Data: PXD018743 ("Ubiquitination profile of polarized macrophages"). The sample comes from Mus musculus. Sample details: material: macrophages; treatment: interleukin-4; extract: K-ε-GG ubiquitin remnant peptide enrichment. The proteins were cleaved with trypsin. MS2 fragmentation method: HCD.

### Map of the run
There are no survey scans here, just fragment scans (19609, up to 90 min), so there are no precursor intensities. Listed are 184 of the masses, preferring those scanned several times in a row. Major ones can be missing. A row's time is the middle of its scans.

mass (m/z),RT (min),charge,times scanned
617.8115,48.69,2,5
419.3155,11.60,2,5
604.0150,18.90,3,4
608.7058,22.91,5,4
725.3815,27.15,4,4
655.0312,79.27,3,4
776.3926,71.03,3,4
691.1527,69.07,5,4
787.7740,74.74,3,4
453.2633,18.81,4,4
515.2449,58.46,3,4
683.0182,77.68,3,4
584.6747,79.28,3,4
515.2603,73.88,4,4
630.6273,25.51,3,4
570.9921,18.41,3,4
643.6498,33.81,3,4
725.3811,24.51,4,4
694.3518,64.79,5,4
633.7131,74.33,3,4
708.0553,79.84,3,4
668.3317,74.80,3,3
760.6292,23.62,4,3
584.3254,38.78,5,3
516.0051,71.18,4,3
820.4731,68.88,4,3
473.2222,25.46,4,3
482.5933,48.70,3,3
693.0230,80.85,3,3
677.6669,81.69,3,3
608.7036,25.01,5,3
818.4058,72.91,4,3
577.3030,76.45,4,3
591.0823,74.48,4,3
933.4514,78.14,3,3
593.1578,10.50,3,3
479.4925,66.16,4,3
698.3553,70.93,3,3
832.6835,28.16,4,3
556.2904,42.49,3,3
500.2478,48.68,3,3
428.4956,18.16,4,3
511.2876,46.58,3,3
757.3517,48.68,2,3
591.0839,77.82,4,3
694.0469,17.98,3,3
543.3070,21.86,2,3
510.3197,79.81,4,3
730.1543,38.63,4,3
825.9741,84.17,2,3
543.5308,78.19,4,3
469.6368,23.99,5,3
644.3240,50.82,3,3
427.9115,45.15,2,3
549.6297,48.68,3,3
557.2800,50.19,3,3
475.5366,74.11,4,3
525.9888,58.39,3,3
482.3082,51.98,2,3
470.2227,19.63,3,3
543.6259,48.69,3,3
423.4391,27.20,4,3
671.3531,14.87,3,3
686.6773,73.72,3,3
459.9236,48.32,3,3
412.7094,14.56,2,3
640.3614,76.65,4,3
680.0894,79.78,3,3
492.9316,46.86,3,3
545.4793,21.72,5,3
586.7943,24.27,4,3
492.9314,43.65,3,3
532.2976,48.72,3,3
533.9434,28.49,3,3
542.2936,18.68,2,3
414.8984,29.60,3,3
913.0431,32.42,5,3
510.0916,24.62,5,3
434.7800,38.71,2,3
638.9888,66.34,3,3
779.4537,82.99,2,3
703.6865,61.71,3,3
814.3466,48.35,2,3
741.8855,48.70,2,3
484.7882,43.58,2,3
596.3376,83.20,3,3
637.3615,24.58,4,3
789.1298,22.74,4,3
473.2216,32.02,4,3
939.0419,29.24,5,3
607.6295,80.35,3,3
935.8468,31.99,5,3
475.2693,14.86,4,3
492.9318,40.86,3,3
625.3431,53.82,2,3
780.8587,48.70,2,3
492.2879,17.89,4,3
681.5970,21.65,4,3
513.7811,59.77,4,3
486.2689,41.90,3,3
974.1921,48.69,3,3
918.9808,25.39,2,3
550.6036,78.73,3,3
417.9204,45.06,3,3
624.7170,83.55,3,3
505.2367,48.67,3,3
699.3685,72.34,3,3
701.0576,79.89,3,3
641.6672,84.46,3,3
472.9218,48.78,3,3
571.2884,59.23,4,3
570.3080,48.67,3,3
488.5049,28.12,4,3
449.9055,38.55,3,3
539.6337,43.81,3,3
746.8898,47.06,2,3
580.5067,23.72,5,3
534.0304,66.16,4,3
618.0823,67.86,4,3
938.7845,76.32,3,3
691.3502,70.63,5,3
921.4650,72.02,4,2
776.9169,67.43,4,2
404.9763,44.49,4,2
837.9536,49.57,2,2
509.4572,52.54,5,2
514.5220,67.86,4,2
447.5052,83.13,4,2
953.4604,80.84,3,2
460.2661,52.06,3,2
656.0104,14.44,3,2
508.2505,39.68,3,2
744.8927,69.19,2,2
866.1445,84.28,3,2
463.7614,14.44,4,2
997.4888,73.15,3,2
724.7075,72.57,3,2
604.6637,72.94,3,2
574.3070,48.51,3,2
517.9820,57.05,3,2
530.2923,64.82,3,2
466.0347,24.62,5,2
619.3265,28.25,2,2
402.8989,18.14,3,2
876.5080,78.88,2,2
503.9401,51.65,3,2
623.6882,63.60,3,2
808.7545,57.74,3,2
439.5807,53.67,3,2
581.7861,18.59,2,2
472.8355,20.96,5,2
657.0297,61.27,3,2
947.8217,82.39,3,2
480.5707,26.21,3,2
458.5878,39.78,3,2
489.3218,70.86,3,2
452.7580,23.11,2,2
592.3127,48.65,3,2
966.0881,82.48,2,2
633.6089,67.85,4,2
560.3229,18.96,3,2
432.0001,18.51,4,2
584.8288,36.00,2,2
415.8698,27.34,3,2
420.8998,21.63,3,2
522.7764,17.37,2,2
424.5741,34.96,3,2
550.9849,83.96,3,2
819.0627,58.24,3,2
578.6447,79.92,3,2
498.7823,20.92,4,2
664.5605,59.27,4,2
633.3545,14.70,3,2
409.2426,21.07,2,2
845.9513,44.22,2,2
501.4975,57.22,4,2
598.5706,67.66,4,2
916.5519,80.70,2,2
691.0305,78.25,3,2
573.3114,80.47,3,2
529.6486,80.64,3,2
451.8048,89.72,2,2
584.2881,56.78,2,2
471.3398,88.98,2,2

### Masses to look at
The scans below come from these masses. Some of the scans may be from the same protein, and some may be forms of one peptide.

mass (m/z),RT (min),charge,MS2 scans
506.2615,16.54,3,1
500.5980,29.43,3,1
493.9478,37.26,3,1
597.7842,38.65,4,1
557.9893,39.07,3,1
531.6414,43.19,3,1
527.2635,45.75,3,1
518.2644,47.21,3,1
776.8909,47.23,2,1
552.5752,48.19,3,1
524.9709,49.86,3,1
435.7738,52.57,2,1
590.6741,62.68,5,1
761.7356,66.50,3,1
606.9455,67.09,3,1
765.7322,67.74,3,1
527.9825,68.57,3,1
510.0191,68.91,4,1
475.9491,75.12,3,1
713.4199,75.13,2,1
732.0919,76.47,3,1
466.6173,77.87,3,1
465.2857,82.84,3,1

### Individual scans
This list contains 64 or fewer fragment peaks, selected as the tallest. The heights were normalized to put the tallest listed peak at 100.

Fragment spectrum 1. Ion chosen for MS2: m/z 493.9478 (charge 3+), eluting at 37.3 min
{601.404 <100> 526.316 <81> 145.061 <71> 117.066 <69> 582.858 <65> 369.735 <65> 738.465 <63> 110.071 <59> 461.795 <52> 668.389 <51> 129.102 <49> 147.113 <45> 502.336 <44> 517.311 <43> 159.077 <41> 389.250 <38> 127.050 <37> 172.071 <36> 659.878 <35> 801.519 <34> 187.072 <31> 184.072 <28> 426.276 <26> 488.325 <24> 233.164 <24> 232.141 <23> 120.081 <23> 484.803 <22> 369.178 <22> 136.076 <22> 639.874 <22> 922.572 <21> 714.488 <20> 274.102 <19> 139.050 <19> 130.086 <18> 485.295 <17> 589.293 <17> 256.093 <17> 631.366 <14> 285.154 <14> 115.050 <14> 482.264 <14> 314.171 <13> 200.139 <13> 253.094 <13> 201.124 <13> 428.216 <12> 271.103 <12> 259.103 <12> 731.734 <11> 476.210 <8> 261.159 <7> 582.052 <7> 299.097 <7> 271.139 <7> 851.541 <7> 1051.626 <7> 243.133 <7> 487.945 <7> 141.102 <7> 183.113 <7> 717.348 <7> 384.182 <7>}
ID: GSGNLEAIHVIK(+114.04)K (almost certain, 99%)
Protein: T-complex protein 1 subunit beta (Cct2, P80314)
Ions assigned:
* 147.113 = y1 +K
* 389.250 = y2 +K(+114.04)
* 502.336 = y3 +I
* 601.404 = y4 +V
* 738.465 = y5 +H
* 369.735 = y5++
* 851.541 = y6 +I
* 426.276 = y6++
* 461.795 = y7++ +A
* 1051.626 = y8 +E
* 526.316 = y8++
* 582.858 = y9++ +L
* 639.874 = y10++ +N
* 668.389 = y11++ +G
* 145.061 = b2 +GS
* 129.102 = y1-H2O
* 130.086 = y1-NH3
* 517.311 = y8-H2O++
* 631.366 = y10-NH3++
* 659.878 = y11-NH3++
* 127.050 = b2-H2O
* 184.072 = b3-H2O
* 299.097 = b4-NH3
* 117.066 = a2
* 487.945 = p-H2O+++
* 172.071 = int GN
* 243.133 = int LE
* 259.103 = int SGN
* 285.154 = int GNL
* 314.171 = int LEA
* 428.216 = int NLEA
* 110.071 = Imm-H

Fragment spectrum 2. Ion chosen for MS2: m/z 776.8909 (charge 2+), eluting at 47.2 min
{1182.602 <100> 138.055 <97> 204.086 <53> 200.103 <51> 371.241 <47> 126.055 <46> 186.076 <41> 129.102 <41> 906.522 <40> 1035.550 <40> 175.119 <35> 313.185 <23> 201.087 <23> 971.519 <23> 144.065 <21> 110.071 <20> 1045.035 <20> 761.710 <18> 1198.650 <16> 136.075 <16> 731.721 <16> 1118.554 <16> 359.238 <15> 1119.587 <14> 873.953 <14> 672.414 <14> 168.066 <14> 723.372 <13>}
ID: EAVAM(+15.99)ESFAK(+114.04)ALR (almost certain, 99%)
Protein: T-complex protein 1 subunit beta (Cct2, P80314)
Ions assigned:
* 175.119 = y1 +R
* 359.238 = y3 +AL
* 672.414 = y5 +AK(+114.04)
* 906.522 = y7 +SF
* 1035.550 = y8 +E
* 1182.602 = y9 +M(+15.99)
* 201.087 = b2 +EA

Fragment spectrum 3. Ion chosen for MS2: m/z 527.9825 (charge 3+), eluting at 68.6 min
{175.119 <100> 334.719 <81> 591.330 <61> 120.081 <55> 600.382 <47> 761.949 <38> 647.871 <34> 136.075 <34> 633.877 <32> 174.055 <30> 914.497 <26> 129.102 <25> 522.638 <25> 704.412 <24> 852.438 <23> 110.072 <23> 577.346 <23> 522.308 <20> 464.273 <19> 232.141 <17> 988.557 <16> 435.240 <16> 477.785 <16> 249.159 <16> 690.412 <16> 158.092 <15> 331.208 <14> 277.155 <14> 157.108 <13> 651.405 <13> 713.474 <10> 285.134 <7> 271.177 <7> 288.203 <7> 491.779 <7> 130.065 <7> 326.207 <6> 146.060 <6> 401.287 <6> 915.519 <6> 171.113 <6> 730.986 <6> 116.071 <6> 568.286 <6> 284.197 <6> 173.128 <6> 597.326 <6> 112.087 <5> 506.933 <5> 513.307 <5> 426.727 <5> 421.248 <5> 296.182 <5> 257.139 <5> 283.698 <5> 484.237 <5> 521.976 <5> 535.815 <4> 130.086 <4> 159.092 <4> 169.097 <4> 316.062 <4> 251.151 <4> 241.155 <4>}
ID: RRPALGW(+31.99)LAQLLR (highly likely, 90%)
Protein: Zinc finger protein-like 1 (Zfpl1, Q9DB43)
Ions assigned:
* 175.119 = y1 +R
* 288.203 = y2 +L
* 401.287 = y3 +L
* 600.382 = y5 +AQ
* 988.557 = y8 +GW(+31.99)L
* 157.108 = b2++ +RR
* 241.155 = b4++ +PA
* 651.405 = b6 +LG
* 326.207 = b6++
* 435.240 = b7++ +W(+31.99)
* 491.779 = b8++ +L
* 591.330 = b10++ +AQ
* 647.871 = b11++ +L
* 704.412 = b12++ +L
* 158.092 = y1-NH3
* 271.177 = y2-NH3
* 296.182 = b2-NH3
* 464.273 = b4-NH3
* 426.727 = b7-NH3++
* 521.976 = p-H2O+++
* 522.308 = p-NH3+++
* 169.097 = int PA
* 171.113 = int LG
* 112.087 = Imm-R-NH3
* 159.092 = Imm-W
* 522.638 = p-NH3+++ M+1

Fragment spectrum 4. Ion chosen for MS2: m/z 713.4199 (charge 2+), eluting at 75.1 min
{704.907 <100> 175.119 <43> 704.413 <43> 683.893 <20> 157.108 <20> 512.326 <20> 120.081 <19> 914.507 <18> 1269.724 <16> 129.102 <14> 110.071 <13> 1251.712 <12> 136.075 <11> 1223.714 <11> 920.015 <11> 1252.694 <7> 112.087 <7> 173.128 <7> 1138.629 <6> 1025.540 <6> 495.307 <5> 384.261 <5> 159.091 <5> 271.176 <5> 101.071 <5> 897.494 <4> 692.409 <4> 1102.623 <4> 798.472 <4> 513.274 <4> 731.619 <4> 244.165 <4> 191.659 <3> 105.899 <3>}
Relative to scan 3, this peptide measures about 156.10 Da lighter. Recurring here: scan 3's y1. Shifted by that mass, divided by the ion's charge: that scan's b6 to 495.307 (b5 here), b10++ to 513.274 (b9++ here).
ID: RPALGW(+31.99)LAQLLR (highly likely, 85%)
Protein: Zinc finger protein-like 1 (Zfpl1, Q9DB43)
Ions assigned:
* 175.119 = y1 +R
* 1269.724 = y11
* 495.307 = b5
* 897.494 = b8 +W(+31.99)LA
* 1025.540 = b9 +Q
* 513.274 = b9++
* 1138.629 = b10 +L
* 1251.712 = b11 +L
* 157.108 = y1-H2O
* 271.176 = y2-NH3
* 384.261 = y3-NH3
* 512.326 = y4-NH3
* 914.507 = y7-NH3
* 1252.694 = y11-NH3
* 1223.714 = a11
* 704.413 = p-H2O++
* 704.907 = p-NH3++
* 101.071 = Imm-Q
* 112.087 = Imm-R-NH3
* 159.091 = Imm-W

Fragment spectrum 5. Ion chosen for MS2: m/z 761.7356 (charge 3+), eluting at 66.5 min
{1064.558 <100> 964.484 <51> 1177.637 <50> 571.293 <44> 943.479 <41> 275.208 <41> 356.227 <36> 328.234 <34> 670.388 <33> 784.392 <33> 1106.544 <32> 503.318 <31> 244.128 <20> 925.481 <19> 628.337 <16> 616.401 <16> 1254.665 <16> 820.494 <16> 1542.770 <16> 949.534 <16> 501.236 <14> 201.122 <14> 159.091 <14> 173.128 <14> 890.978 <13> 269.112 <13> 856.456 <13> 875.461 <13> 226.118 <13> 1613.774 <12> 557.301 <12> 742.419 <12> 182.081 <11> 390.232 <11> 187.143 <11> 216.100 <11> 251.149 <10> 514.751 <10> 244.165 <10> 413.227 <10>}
ID: K(+114.04)LGGSLADSYLDEGFLLDKK (almost certain, 99%)
Protein: T-complex protein 1 subunit beta (Cct2, P80314)
Ions assigned:
* 275.208 = y2 +KK
* 390.232 = y3 +D
* 503.318 = y4 +L
* 616.401 = y5 +L
* 820.494 = y7 +GF
* 949.534 = y8 +E
* 1064.558 = y9 +D
* 1177.637 = y10 +L
* 1542.770 = y13 +DSY
* 964.484 = y18++
* 356.227 = b2 +K(+114.04)L
* 557.301 = b5 +GGS
* 670.388 = b6 +L
* 856.456 = b8 +AD
* 943.479 = b9 +S
* 1106.544 = b10 +Y
* 925.481 = b9-H2O
* 328.234 = a2
* 173.128 = int SL-CO
* 201.122 = int SL
* 244.128 = int DK

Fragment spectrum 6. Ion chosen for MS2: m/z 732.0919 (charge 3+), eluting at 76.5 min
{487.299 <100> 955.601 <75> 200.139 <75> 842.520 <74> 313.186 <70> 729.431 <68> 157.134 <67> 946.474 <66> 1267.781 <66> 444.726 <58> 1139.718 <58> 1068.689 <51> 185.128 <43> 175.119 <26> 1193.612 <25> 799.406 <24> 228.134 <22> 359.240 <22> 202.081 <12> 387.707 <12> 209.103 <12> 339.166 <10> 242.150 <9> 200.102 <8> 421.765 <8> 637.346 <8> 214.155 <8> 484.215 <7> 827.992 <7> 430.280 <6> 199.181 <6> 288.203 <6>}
ID: AIQLNSNSVQALLLK(+114.04)GAALR (almost certain, 99%)
Protein: Anaphase-promoting complex subunit 7 (Anapc7, Q9WVM3)
Ions assigned:
* 175.119 = y1 +R
* 288.203 = y2 +L
* 359.240 = y3 +A
* 430.280 = y4 +A
* 487.299 = y5 +G
* 729.431 = y6 +K(+114.04)
* 842.520 = y7 +L
* 421.765 = y7++
* 955.601 = y8 +L
* 1068.689 = y9 +L
* 1139.718 = y10 +A
* 1267.781 = y11 +Q
* 827.992 = y15++
* 185.128 = b2 +AI
* 313.186 = b3 +Q
* 157.134 = a2
* 200.102 = int QA
* 200.139 = int LN-CO
* 202.081 = int NS
* 214.155 = int IQ-CO
* 228.134 = int LN
* 242.150 = int IQ

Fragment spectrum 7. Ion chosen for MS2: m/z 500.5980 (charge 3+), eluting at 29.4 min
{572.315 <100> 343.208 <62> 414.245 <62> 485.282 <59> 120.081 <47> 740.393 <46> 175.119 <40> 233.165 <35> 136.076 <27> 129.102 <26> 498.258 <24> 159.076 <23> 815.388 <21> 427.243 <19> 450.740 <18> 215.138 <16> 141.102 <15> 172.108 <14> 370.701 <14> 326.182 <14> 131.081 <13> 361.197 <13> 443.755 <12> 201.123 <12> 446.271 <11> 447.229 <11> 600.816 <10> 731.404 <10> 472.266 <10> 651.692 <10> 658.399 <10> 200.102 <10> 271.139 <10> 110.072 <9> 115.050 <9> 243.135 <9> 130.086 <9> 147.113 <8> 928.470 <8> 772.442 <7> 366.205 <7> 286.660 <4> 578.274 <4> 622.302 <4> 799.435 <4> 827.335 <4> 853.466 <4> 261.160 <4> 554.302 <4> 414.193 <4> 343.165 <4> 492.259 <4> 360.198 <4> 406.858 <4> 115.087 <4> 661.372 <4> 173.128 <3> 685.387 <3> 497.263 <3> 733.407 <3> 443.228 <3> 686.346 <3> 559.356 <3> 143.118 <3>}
ID: LEK(+114.04)SEGGLSAAPAR (almost certain, 99%)
Protein: AP-3 complex subunit sigma-2 (Ap3s2, Q8BSZ2)
Ions assigned:
* 175.119 = y1 +R
* 343.208 = y3 +PA
* 172.108 = y3++
* 414.245 = y4 +A
* 485.282 = y5 +A
* 799.435 = y9
* 243.135 = b2 +LE
* 815.388 = b7
* 928.470 = b8 +L
* 326.182 = y3-NH3
* 215.138 = a2
* 115.050 = int GG
* 131.081 = int SA-CO
* 159.076 = int SA
* 173.128 = int LS-CO
* 201.123 = int LS

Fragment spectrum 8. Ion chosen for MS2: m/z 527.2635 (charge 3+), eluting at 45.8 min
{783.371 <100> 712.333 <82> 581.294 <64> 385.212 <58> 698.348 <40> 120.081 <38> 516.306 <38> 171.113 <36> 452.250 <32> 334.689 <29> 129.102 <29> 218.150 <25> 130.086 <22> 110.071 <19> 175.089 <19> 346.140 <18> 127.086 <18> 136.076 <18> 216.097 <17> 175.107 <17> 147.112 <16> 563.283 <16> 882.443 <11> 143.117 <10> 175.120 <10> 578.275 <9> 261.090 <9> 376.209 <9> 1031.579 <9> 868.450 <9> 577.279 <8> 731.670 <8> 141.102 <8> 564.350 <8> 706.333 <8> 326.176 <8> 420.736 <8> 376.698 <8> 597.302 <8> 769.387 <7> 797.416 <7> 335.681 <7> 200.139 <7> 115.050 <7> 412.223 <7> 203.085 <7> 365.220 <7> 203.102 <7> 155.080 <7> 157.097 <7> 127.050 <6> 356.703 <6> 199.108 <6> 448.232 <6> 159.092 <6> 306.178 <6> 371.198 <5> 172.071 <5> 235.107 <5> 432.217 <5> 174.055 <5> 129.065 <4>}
ID: TPGK(+114.04)EAVAMESFAK (almost certain, 99%)
Protein: T-complex protein 1 subunit beta (Cct2, P80314)
Ions assigned:
* 147.112 = y1 +K
* 218.150 = y2 +A
* 365.220 = y3 +F
* 452.250 = y4 +S
* 581.294 = y5 +E
* 712.333 = y6 +M
* 783.371 = y7 +A
* 882.443 = y8 +V
* 199.108 = b2 +TP
* 698.348 = b6
* 797.416 = b7 +V
* 868.450 = b8 +A
* 129.102 = y1-H2O
* 130.086 = y1-NH3
* 200.139 = y2-H2O
* 563.283 = y5-H2O
* 171.113 = a2
* 127.086 = int PG-CO
* 155.080 = int PG
* 175.089 = int AM-CO
* 203.085 = int AM
* 235.107 = int SF
* 261.090 = int ME
* 597.302 = int PGK(+114.04)EA
* 120.081 = Imm-F

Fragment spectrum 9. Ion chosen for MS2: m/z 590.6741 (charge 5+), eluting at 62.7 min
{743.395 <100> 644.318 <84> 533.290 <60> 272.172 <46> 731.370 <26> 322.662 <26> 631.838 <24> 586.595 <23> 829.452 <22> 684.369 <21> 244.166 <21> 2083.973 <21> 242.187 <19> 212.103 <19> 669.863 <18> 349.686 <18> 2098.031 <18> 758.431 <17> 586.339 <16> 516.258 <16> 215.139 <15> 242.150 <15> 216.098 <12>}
ID: no reliable match

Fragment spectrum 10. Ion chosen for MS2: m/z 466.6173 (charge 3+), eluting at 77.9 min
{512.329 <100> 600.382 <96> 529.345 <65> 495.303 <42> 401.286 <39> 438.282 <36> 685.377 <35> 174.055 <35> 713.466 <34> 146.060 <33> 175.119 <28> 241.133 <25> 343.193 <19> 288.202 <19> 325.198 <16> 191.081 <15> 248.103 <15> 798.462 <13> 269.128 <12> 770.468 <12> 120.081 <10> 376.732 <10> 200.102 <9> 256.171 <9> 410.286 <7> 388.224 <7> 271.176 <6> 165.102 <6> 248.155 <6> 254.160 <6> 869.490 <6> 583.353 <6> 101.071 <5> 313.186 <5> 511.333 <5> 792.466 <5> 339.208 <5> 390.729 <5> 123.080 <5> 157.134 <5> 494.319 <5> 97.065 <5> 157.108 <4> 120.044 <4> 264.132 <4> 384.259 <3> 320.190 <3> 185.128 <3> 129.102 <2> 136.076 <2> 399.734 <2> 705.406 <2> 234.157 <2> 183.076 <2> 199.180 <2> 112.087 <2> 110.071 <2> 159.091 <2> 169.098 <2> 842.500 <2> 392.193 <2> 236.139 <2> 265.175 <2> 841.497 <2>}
Against scan 4, the neutral mass is about 28.00 Da lighter. Shared peaks include scan 4's b5 and y1. Shifted by that mass: that scan's b8 to 869.490.
ID: RPALGW(+3.99)LAQLLR (highly likely, 90%)
Protein: Zinc finger protein-like 1 (Zfpl1, Q9DB43)
Ions assigned:
* 175.119 = y1 +R
* 288.202 = y2 +L
* 401.286 = y3 +L
* 529.345 = y4 +Q
* 265.175 = y4++
* 600.382 = y5 +A
* 713.466 = y6 +L
* 254.160 = b2 +RP
* 325.198 = b3 +A
* 438.282 = b4 +L
* 495.303 = b5 +G
* 248.155 = b5++
* 685.377 = b6 +W(+3.99)
* 343.193 = b6++
* 798.462 = b7 +L
* 399.734 = b7++
* 869.490 = b8 +A
* 157.108 = y1-H2O
* 271.176 = y2-NH3
* 384.259 = y3-NH3
* 511.333 = y4-H2O
* 583.353 = y5-NH3
* 390.729 = b7-H2O++
* 410.286 = a4
* 770.468 = a7
* 157.134 = int AL-CO
* 169.098 = int PA
* 185.128 = int AL
* 200.102 = int AQ
* 248.103 = int GW(+3.99)
* 313.186 = int LAQ
* 101.071 = Imm-Q
* 112.087 = Imm-R-NH3
* 159.091 = Imm-W

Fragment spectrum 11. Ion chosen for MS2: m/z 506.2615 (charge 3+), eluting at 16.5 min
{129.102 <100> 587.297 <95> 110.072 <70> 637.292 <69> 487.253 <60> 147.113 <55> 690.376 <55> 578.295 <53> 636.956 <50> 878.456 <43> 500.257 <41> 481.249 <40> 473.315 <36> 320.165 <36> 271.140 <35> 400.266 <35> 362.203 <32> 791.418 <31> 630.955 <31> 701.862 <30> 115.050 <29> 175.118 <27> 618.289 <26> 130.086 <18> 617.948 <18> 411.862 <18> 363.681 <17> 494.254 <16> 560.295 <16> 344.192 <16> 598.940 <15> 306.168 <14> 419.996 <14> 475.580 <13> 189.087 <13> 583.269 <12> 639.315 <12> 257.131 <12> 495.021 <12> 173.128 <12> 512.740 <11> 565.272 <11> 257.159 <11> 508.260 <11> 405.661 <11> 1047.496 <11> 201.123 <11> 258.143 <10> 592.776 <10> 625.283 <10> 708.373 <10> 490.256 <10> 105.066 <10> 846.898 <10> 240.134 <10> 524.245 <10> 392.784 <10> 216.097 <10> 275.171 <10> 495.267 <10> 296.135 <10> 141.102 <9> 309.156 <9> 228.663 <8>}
ID: TK(+114.04)ASHSTSQLSQK (almost certain, 99%)
Protein: WD repeat-containing protein 37 (Wdr37, Q8CBE3)
Ions assigned:
* 147.113 = y1 +K
* 275.171 = y2 +Q
* 362.203 = y3 +S
* 690.376 = y6 +SQL
* 791.418 = y7 +T
* 878.456 = y8 +S
* 508.260 = y9++ +H
* 587.297 = y11++ +AS
* 708.373 = y12++ +K(+114.04)
* 344.192 = b2 +TK(+114.04)
* 639.315 = b5 +ASH
* 320.165 = b5++
* 363.681 = b6++ +S
* 578.295 = b10++
* 129.102 = y1-H2O
* 130.086 = y1-NH3
* 257.159 = y2-H2O
* 258.143 = y2-NH3
* 512.740 = b9-H2O++
* 500.257 = p-H2O+++
* 296.135 = int ASH
* 110.072 = Imm-H

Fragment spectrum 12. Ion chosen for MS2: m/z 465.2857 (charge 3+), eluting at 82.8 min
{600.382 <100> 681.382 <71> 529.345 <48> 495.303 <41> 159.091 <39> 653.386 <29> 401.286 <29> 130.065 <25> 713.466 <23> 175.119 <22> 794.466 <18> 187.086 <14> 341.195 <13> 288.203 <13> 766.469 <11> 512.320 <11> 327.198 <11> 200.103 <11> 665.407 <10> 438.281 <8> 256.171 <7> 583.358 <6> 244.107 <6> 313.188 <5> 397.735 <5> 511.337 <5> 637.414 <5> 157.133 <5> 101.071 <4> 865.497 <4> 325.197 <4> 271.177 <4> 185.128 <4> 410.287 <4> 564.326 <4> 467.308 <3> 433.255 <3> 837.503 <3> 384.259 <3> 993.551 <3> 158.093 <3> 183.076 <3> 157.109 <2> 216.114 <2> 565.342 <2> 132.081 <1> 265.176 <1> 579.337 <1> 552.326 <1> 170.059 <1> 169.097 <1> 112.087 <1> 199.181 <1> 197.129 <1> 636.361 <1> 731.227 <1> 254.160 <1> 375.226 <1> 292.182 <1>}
Against scan 10, this peptide measures about 3.99 Da lighter. The peaks in common include that scan's b5, y1, y2, y3, y4, y4++, y5 and y6. Moved by the same mass, divided by the ion's charge: scan 10's b6 to 681.382, b6++ to 341.195, b7 to 794.466, b7++ to 397.735, b8 to 865.497.
ID: RPALGWLAQLLR (almost certain, 99%)
Protein: Zinc finger protein-like 1 (Zfpl1, Q9DB43)
Ions assigned:
* 175.119 = y1 +R
* 288.203 = y2 +L
* 401.286 = y3 +L
* 529.345 = y4 +Q
* 265.176 = y4++
* 600.382 = y5 +A
* 713.466 = y6 +L
* 254.160 = b2 +RP
* 325.197 = b3 +A
* 438.281 = b4 +L
* 495.303 = b5 +G
* 681.382 = b6 +W
* 341.195 = b6++
* 794.466 = b7 +L
* 397.735 = b7++
* 865.497 = b8 +A
* 433.255 = b8++
* 157.109 = y1-H2O
* 158.093 = y1-NH3
* 271.177 = y2-NH3
* 384.259 = y3-NH3
* 511.337 = y4-H2O
* 512.320 = y4-NH3
* 583.358 = y5-NH3
* 292.182 = y5-NH3++
* 410.287 = a4
* 467.308 = a5
* 653.386 = a6
* 766.469 = a7
* 837.503 = a8
* 157.133 = int AL-CO
* 169.097 = int PA
* 185.128 = int AL
* 200.103 = int AQ
* 216.114 = int GW-CO
* 244.107 = int GW
* 313.188 = int LAQ
* 101.071 = Imm-Q
* 112.087 = Imm-R-NH3
* 159.091 = Imm-W

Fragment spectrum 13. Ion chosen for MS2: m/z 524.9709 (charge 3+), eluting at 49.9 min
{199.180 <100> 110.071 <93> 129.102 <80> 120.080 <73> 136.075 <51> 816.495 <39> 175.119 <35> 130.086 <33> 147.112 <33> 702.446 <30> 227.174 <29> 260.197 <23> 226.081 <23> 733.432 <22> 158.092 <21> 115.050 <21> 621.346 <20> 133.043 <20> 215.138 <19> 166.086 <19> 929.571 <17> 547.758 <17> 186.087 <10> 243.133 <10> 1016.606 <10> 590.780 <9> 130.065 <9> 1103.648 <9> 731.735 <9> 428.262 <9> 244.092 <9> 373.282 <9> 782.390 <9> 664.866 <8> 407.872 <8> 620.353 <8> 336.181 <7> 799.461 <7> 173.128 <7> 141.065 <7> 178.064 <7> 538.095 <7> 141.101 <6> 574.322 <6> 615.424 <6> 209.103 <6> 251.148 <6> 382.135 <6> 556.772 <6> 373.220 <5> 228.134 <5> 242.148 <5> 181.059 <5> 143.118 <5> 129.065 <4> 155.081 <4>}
ID: LLENSSLNSK(+114.04)LLK (almost certain, 99%)
Protein: Ubiquitin carboxyl-terminal hydrolase 3 (Usp3, Q91W36)
Ions assigned:
* 147.112 = y1 +K
* 260.197 = y2 +L
* 373.282 = y3 +L
* 615.424 = y4 +K(+114.04)
* 702.446 = y5 +S
* 816.495 = y6 +N
* 929.571 = y7 +L
* 1016.606 = y8 +S
* 1103.648 = y9 +S
* 227.174 = b2 +LL
* 129.102 = y1-H2O
* 130.086 = y1-NH3
* 799.461 = y6-NH3
* 664.866 = y11-H2O++
* 199.180 = a2

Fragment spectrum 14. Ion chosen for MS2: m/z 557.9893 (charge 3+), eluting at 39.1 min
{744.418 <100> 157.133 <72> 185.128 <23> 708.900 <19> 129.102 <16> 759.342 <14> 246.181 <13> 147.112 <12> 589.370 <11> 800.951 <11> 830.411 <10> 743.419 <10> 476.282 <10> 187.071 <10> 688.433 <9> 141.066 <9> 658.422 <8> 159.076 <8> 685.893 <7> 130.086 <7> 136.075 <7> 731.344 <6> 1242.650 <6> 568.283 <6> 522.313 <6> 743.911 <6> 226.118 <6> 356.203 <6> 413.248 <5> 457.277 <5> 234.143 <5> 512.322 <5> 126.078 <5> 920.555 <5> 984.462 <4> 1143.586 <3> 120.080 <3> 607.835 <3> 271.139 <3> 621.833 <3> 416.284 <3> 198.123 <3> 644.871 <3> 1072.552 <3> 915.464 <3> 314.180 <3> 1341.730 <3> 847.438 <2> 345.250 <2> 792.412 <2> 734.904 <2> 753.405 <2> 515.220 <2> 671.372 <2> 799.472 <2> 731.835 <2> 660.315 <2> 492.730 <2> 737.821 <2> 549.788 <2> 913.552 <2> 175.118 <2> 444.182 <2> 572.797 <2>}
ID: ALAQRPDYVK(+114.04)AVVK (almost certain, 99%)
Protein: Anaphase-promoting complex subunit 7 (Anapc7, Q9WVM3)
Ions assigned:
* 147.112 = y1 +K
* 246.181 = y2 +V
* 345.250 = y3 +V
* 416.284 = y4 +A
* 658.422 = y5 +K(+114.04)
* 920.555 = y7 +YV
* 644.871 = y10++ +RPD
* 708.900 = y11++ +Q
* 744.418 = y12++ +A
* 185.128 = b2 +AL
* 915.464 = b8
* 129.102 = y1-H2O
* 130.086 = y1-NH3
* 522.313 = b5-H2O
* 157.133 = a2
* 314.180 = int K(+114.04)A
* 356.203 = int AQR
* 413.248 = int VK(+114.04)A
* 136.075 = Imm-Y

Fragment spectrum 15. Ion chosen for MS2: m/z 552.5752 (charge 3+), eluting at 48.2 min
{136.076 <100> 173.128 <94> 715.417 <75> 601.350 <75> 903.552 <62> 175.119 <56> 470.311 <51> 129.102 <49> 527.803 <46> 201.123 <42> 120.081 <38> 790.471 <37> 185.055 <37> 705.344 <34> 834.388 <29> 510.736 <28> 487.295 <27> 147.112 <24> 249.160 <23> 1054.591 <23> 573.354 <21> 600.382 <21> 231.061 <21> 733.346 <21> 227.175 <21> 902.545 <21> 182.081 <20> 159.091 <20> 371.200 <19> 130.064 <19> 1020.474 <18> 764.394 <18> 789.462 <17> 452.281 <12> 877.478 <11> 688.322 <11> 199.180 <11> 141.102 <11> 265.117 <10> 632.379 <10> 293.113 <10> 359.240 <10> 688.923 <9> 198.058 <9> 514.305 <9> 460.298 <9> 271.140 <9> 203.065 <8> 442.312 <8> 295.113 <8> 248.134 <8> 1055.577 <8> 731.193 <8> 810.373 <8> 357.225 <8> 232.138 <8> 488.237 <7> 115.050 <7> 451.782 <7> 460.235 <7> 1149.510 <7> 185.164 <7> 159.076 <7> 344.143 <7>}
ID: DDLYEWEC(+57.02)K(+114.04)QR (almost certain, 99%)
Protein: Ecto-NOX disulfide-thiol exchanger 2 (Enox2, Q8R0Z2)
Ions assigned:
* 175.119 = y1 +R
* 705.344 = y4 +C(+57.02)K(+114.04)Q
* 834.388 = y5 +E
* 1020.474 = y6 +W
* 510.736 = y6++
* 1149.510 = y7 +E
* 231.061 = b2 +DD
* 344.143 = b3 +L
* 688.322 = y4-NH3
* 203.065 = a2
* 136.076 = Imm-Y
* 159.091 = Imm-W

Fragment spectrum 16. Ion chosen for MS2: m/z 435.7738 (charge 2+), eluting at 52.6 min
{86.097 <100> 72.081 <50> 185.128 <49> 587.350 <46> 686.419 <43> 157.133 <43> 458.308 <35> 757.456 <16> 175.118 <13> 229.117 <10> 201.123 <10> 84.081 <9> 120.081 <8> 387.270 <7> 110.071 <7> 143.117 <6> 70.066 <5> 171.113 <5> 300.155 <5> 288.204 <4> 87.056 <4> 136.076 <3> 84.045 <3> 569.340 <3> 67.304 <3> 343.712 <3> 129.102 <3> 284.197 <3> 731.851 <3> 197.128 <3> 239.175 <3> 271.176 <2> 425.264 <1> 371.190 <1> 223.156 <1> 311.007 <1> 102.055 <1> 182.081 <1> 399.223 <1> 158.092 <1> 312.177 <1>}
ID: LAVEAVLR (almost certain, 98%)
Protein: T-complex protein 1 subunit beta (Cct2, P80314)
Ions assigned:
* 175.118 = y1 +R
* 288.204 = y2 +L
* 387.270 = y3 +V
* 458.308 = y4 +A
* 587.350 = y5 +E
* 686.419 = y6 +V
* 343.712 = y6++
* 757.456 = y7 +A
* 185.128 = b2 +LA
* 284.197 = b3 +V
* 158.092 = y1-NH3
* 271.176 = y2-NH3
* 569.340 = y5-H2O
* 157.133 = a2
* 143.117 = int AV-CO
* 171.113 = int AV
* 201.123 = int VE-CO
* 229.117 = int VE
* 300.155 = int AVE
* 371.190 = int AVEA
* 399.223 = int VEAV
* 72.081 = Imm-V
* 84.045 = Imm-E-H2O
* 86.097 = Imm-L/I
* 102.055 = Imm-E

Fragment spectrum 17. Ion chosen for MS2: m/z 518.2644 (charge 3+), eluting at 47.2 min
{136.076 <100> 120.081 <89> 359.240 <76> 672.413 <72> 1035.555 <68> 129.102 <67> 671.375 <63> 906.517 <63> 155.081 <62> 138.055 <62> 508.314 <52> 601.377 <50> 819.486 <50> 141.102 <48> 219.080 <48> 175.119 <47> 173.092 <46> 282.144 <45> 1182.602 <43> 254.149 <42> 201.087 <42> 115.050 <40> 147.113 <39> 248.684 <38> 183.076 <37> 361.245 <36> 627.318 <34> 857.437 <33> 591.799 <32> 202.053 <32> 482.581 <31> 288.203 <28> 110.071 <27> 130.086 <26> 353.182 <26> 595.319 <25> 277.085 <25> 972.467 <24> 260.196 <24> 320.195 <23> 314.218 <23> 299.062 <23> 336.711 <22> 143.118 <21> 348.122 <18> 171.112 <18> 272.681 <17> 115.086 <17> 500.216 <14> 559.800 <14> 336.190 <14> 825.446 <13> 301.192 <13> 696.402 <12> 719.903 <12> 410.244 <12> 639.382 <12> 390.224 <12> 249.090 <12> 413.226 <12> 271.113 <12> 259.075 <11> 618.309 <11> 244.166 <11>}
Same neutral mass as scan 2, in a different charge state and at about the same time. Recurring here: scan 2's b2, y1, y3, y5, y7, y8 and y9.
ID: EAVAM(+15.99)ESFAK(+114.04)ALR (almost certain, 99%)
Protein: T-complex protein 1 subunit beta (Cct2, P80314)
Ions assigned:
* 175.119 = y1 +R
* 288.203 = y2 +L
* 359.240 = y3 +A
* 601.377 = y4 +K(+114.04)
* 301.192 = y4++
* 672.413 = y5 +A
* 336.711 = y5++
* 819.486 = y6 +F
* 410.244 = y6++
* 906.517 = y7 +S
* 1035.555 = y8 +E
* 1182.602 = y9 +M(+15.99)
* 591.799 = y9++
* 627.318 = y10++ +A
* 201.087 = b2 +EA
* 559.800 = y9-CH4SO++
* 595.319 = y10-CH4SO++
* 618.309 = y10-H2O++
* 183.076 = b2-H2O
* 282.144 = b3-H2O
* 353.182 = b4-H2O
* 500.216 = b5-H2O
* 173.092 = a2
* 143.118 = int AV-CO
* 171.112 = int AV
* 219.080 = int AM(+15.99)
* 249.090 = int M(+15.99)E-CO
* 259.075 = int M(+15.99)E-H2O
* 277.085 = int M(+15.99)E
* 348.122 = int AM(+15.99)E
* 120.081 = Imm-F

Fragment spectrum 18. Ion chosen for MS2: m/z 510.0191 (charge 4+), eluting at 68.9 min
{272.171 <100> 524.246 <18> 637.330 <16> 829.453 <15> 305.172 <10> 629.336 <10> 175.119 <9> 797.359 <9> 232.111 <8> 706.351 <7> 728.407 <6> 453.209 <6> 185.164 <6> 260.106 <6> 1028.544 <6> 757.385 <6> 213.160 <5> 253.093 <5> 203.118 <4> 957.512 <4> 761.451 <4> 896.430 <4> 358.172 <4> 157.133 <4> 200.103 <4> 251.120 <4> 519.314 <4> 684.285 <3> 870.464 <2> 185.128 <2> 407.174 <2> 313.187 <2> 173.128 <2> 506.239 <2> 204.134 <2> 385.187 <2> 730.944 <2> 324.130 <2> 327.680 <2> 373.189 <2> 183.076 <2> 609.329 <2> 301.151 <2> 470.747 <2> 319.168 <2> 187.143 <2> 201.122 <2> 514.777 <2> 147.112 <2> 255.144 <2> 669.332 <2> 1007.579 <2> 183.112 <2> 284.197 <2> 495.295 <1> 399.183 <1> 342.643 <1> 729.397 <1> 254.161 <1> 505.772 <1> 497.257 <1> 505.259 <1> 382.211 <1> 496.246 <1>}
ID: SLHDALC(+57.02)VLAQTVK(+114.04)DPR (almost certain, 99%)
Protein: T-complex protein 1 subunit beta (Cct2, P80314)
Ions assigned:
* 175.119 = y1 +R
* 272.171 = y2 +P
* 629.336 = y4 +K(+114.04)D
* 728.407 = y5 +V
* 829.453 = y6 +T
* 957.512 = y7 +Q
* 1028.544 = y8 +A
* 514.777 = y8++
* 201.122 = b2 +SL
* 453.209 = b4 +HD
* 524.246 = b5 +A
* 637.330 = b6 +L
* 319.168 = b6++
* 797.359 = b7 +C(+57.02)
* 399.183 = b7++
* 896.430 = b8 +V
* 505.259 = b9++ +L
* 254.161 = y2-H2O
* 255.144 = y2-NH3
* 470.747 = y7-NH3++
* 183.112 = b2-H2O
* 506.239 = b5-H2O
* 173.128 = a2
* 157.133 = int AL-CO
* 185.128 = int AL
* 185.164 = int VL-CO
* 200.103 = int AQ
* 213.160 = int VL
* 232.111 = int C(+57.02)V-CO
* 253.093 = int HD
* 260.106 = int C(+57.02)V
* 284.197 = int VLA
* 301.151 = int AQT
* 313.187 = int LAQ
* 324.130 = int HDA
* 358.172 = int K(+114.04)D
* 373.189 = int LC(+57.02)V

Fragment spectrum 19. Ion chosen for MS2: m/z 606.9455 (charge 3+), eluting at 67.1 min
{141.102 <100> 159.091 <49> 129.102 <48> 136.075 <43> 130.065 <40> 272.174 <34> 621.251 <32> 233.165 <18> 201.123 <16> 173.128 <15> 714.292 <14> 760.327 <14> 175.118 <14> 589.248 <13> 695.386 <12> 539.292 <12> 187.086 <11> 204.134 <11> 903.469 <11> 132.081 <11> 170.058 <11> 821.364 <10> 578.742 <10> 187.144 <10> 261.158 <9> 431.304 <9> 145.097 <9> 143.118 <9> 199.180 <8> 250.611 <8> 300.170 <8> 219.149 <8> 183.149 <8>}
ID: no confident match

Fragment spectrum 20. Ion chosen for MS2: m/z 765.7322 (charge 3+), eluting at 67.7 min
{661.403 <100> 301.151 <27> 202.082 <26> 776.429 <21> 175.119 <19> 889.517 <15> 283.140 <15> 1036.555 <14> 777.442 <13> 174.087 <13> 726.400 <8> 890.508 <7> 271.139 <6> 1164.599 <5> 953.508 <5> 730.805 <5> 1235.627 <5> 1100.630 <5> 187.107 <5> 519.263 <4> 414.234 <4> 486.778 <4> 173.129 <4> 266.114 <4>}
ID: NSVLK(+114.04)FEQAQM(+15.99)LDPYLIR (almost certain, 99%)
Protein: Anaphase-promoting complex subunit 7 (Anapc7, Q9WVM3)
Ions assigned:
* 175.119 = y1 +R
* 661.403 = y5
* 776.429 = y6 +D
* 889.517 = y7 +L
* 1036.555 = y8 +M(+15.99)
* 1164.599 = y9 +Q
* 202.082 = b2 +NS
* 301.151 = b3 +V
* 414.234 = b4 +L
* 283.140 = b3-H2O
* 174.087 = a2
* 187.107 = int SV

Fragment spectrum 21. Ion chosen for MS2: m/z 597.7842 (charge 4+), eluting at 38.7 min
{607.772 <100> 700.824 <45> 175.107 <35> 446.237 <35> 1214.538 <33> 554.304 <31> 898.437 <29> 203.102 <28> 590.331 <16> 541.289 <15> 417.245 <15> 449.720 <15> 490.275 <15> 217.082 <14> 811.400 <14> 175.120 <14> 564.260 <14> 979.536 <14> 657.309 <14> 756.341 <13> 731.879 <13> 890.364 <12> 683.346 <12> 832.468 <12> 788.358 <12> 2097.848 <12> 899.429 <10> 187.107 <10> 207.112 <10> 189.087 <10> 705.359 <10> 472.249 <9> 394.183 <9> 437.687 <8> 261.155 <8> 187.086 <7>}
ID: TTTQK(+114.04)WQSVSNDSQEHLER (almost certain, 99%)
Protein: Protein mono-ADP-ribosyltransferase TIPARP (Tiparp, Q8C1B2)
Ions assigned:
* 175.120 = y1 +R
* 417.245 = y3 +LE
* 554.304 = y4 +H
* 683.346 = y5 +E
* 811.400 = y6 +Q
* 898.437 = y7 +S
* 449.720 = y7++
* 564.260 = y9++ +ND
* 1214.538 = y10 +S
* 607.772 = y10++
* 657.309 = y11++ +V
* 700.824 = y12++ +S
* 203.102 = b2 +TT
* 756.341 = y13-NH3++
* 175.107 = a2
* 187.107 = int SV
* 472.249 = int TQK(+114.04)

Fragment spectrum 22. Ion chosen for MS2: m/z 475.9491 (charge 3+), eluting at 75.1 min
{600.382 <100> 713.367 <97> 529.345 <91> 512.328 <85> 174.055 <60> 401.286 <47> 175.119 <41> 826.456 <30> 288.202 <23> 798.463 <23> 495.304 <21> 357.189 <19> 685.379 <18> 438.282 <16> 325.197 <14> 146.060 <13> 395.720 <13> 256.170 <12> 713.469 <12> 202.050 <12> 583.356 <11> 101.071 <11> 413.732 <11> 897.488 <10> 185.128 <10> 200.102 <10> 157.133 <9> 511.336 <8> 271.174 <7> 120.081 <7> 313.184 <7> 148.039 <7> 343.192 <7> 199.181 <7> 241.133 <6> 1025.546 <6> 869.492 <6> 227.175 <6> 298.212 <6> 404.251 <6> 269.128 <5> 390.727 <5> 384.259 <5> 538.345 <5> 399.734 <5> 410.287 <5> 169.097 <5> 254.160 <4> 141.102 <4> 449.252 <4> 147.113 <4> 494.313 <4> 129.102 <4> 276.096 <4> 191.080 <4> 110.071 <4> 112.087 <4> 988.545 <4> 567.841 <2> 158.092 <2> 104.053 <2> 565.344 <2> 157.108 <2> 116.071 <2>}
Same neutral mass as scan 4, in a different charge state and at about the same time. Recurring here: that scan's b5, b8, b9 and y1.
ID: RPALGW(+31.99)LAQLLR (highly likely, 90%)
Protein: Zinc finger protein-like 1 (Zfpl1, Q9DB43)
Ions assigned:
* 175.119 = y1 +R
* 288.202 = y2 +L
* 401.286 = y3 +L
* 529.345 = y4 +Q
* 600.382 = y5 +A
* 713.469 = y6 +L
* 988.545 = y8 +GW(+31.99)
* 254.160 = b2 +RP
* 325.197 = b3 +A
* 438.282 = b4 +L
* 495.304 = b5 +G
* 713.367 = b6 +W(+31.99)
* 357.189 = b6++
* 826.456 = b7 +L
* 413.732 = b7++
* 897.488 = b8 +A
* 449.252 = b8++
* 1025.546 = b9 +Q
* 157.108 = y1-H2O
* 158.092 = y1-NH3
* 271.174 = y2-NH3
* 384.259 = y3-NH3
* 511.336 = y4-H2O
* 583.356 = y5-NH3
* 410.287 = a4
* 685.379 = a6
* 798.463 = a7
* 869.492 = a8
* 141.102 = int PA-CO
* 157.133 = int AL-CO
* 169.097 = int PA
* 185.128 = int AL
* 199.181 = int LL-CO
* 200.102 = int AQ
* 227.175 = int LL
* 276.096 = int GW(+31.99)
* 313.184 = int LAQ
* 101.071 = Imm-Q
* 112.087 = Imm-R-NH3

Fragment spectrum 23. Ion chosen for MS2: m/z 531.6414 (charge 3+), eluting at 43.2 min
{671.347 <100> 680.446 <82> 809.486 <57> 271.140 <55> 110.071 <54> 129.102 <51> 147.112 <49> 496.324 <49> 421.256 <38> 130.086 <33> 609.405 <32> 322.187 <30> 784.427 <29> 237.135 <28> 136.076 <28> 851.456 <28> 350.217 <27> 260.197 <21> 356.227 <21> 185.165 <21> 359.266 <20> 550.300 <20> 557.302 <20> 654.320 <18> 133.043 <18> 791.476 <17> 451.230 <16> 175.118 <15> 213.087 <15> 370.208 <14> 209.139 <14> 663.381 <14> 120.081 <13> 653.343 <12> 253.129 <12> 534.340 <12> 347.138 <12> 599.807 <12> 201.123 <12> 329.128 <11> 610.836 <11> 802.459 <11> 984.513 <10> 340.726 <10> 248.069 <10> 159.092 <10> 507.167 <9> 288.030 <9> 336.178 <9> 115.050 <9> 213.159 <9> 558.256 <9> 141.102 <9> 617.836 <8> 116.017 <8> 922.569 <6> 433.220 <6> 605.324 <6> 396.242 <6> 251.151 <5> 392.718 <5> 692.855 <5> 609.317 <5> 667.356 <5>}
ID: LK(+114.04)GSGNLEAIHVIK (almost certain, 99%)
Protein: T-complex protein 1 subunit beta (Cct2, P80314)
Ions assigned:
* 147.112 = y1 +K
* 260.197 = y2 +I
* 359.266 = y3 +V
* 496.324 = y4 +H
* 609.405 = y5 +I
* 680.446 = y6 +A
* 340.726 = y6++
* 809.486 = y7 +E
* 922.569 = y8 +L
* 356.227 = b2 +LK(+114.04)
* 557.302 = b5 +GSG
* 671.347 = b6 +N
* 336.178 = b6++
* 784.427 = b7 +L
* 392.718 = b7++
* 984.513 = b9 +EA
* 617.836 = b11++ +IH
* 667.356 = b12++ +V
* 129.102 = y1-H2O
* 130.086 = y1-NH3
* 791.476 = y7-H2O
* 396.242 = y7-H2O++
* 610.836 = y12-NH3++
* 653.343 = b6-H2O
* 654.320 = b6-NH3
* 609.317 = b11-NH3++
* 185.165 = int VI-CO
* 209.139 = int HV-CO
* 213.159 = int VI
* 237.135 = int HV
* 251.151 = int IH
* 322.187 = int AIH
* 350.217 = int IHV
* 421.256 = int AIHV
* 451.230 = int EAIH
* 110.071 = Imm-H

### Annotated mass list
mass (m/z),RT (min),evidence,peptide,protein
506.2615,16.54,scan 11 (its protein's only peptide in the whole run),TK(+114.04)ASHSTSQLSQK,Wdr37 (rests on one peptide)
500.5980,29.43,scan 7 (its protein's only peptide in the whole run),LEK(+114.04)SEGGLSAAPAR,Ap3s2 (rests on one peptide)
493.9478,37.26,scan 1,GSGNLEAIHVIK(+114.04)K,Cct2
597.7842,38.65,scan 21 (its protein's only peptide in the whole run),TTTQK(+114.04)WQSVSNDSQEHLER,Tiparp (rests on one peptide)
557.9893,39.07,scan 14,ALAQRPDYVK(+114.04)AVVK,Anapc7
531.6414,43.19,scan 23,LK(+114.04)GSGNLEAIHVIK,Cct2
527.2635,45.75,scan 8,TPGK(+114.04)EAVAMESFAK,Cct2
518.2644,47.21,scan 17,EAVAM(+15.99)ESFAK(+114.04)ALR,Cct2
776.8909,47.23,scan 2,EAVAM(+15.99)ESFAK(+114.04)ALR,Cct2
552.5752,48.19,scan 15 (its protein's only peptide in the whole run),DDLYEWEC(+57.02)K(+114.04)QR,Enox2 (rests on one peptide)
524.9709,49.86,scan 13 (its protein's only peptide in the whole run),LLENSSLNSK(+114.04)LLK,Usp3 (rests on one peptide)
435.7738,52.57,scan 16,LAVEAVLR,Cct2
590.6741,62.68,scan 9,no label,-
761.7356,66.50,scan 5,K(+114.04)LGGSLADSYLDEGFLLDKK,Cct2
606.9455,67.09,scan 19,no label,-
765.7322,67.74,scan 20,NSVLK(+114.04)FEQAQM(+15.99)LDPYLIR,Anapc7
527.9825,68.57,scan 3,RRPALGW(+31.99)LAQLLR,Zfpl1
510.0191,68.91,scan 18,SLHDALC(+57.02)VLAQTVK(+114.04)DPR,Cct2
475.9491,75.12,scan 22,RPALGW(+31.99)LAQLLR,Zfpl1
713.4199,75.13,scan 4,RPALGW(+31.99)LAQLLR,Zfpl1
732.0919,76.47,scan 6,AIQLNSNSVQALLLK(+114.04)GAALR,Anapc7
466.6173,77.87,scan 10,RPALGW(+3.99)LAQLLR,Zfpl1
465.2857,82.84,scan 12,RPALGWLAQLLR,Zfpl1

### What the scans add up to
- Scans 1, 2, 5, 8, 16, 17, 18 and 23: 7 peptides of T-complex protein 1 subunit beta (Cct2, P80314). These scans cover residues 182-223, 389-405 and 428-444 of its 535 residues.
- Scans 3, 4, 10, 12 and 22: 2 peptides of Zinc finger protein-like 1 (Zfpl1, Q9DB43). These scans cover residues 237-249 of its 310 residues.
- Scans 6, 14 and 20: 3 peptides of Anaphase-promoting complex subunit 7 (Anapc7, Q9WVM3). These scans cover residues 255-272, 331-350 and 434-447 of its 565 residues.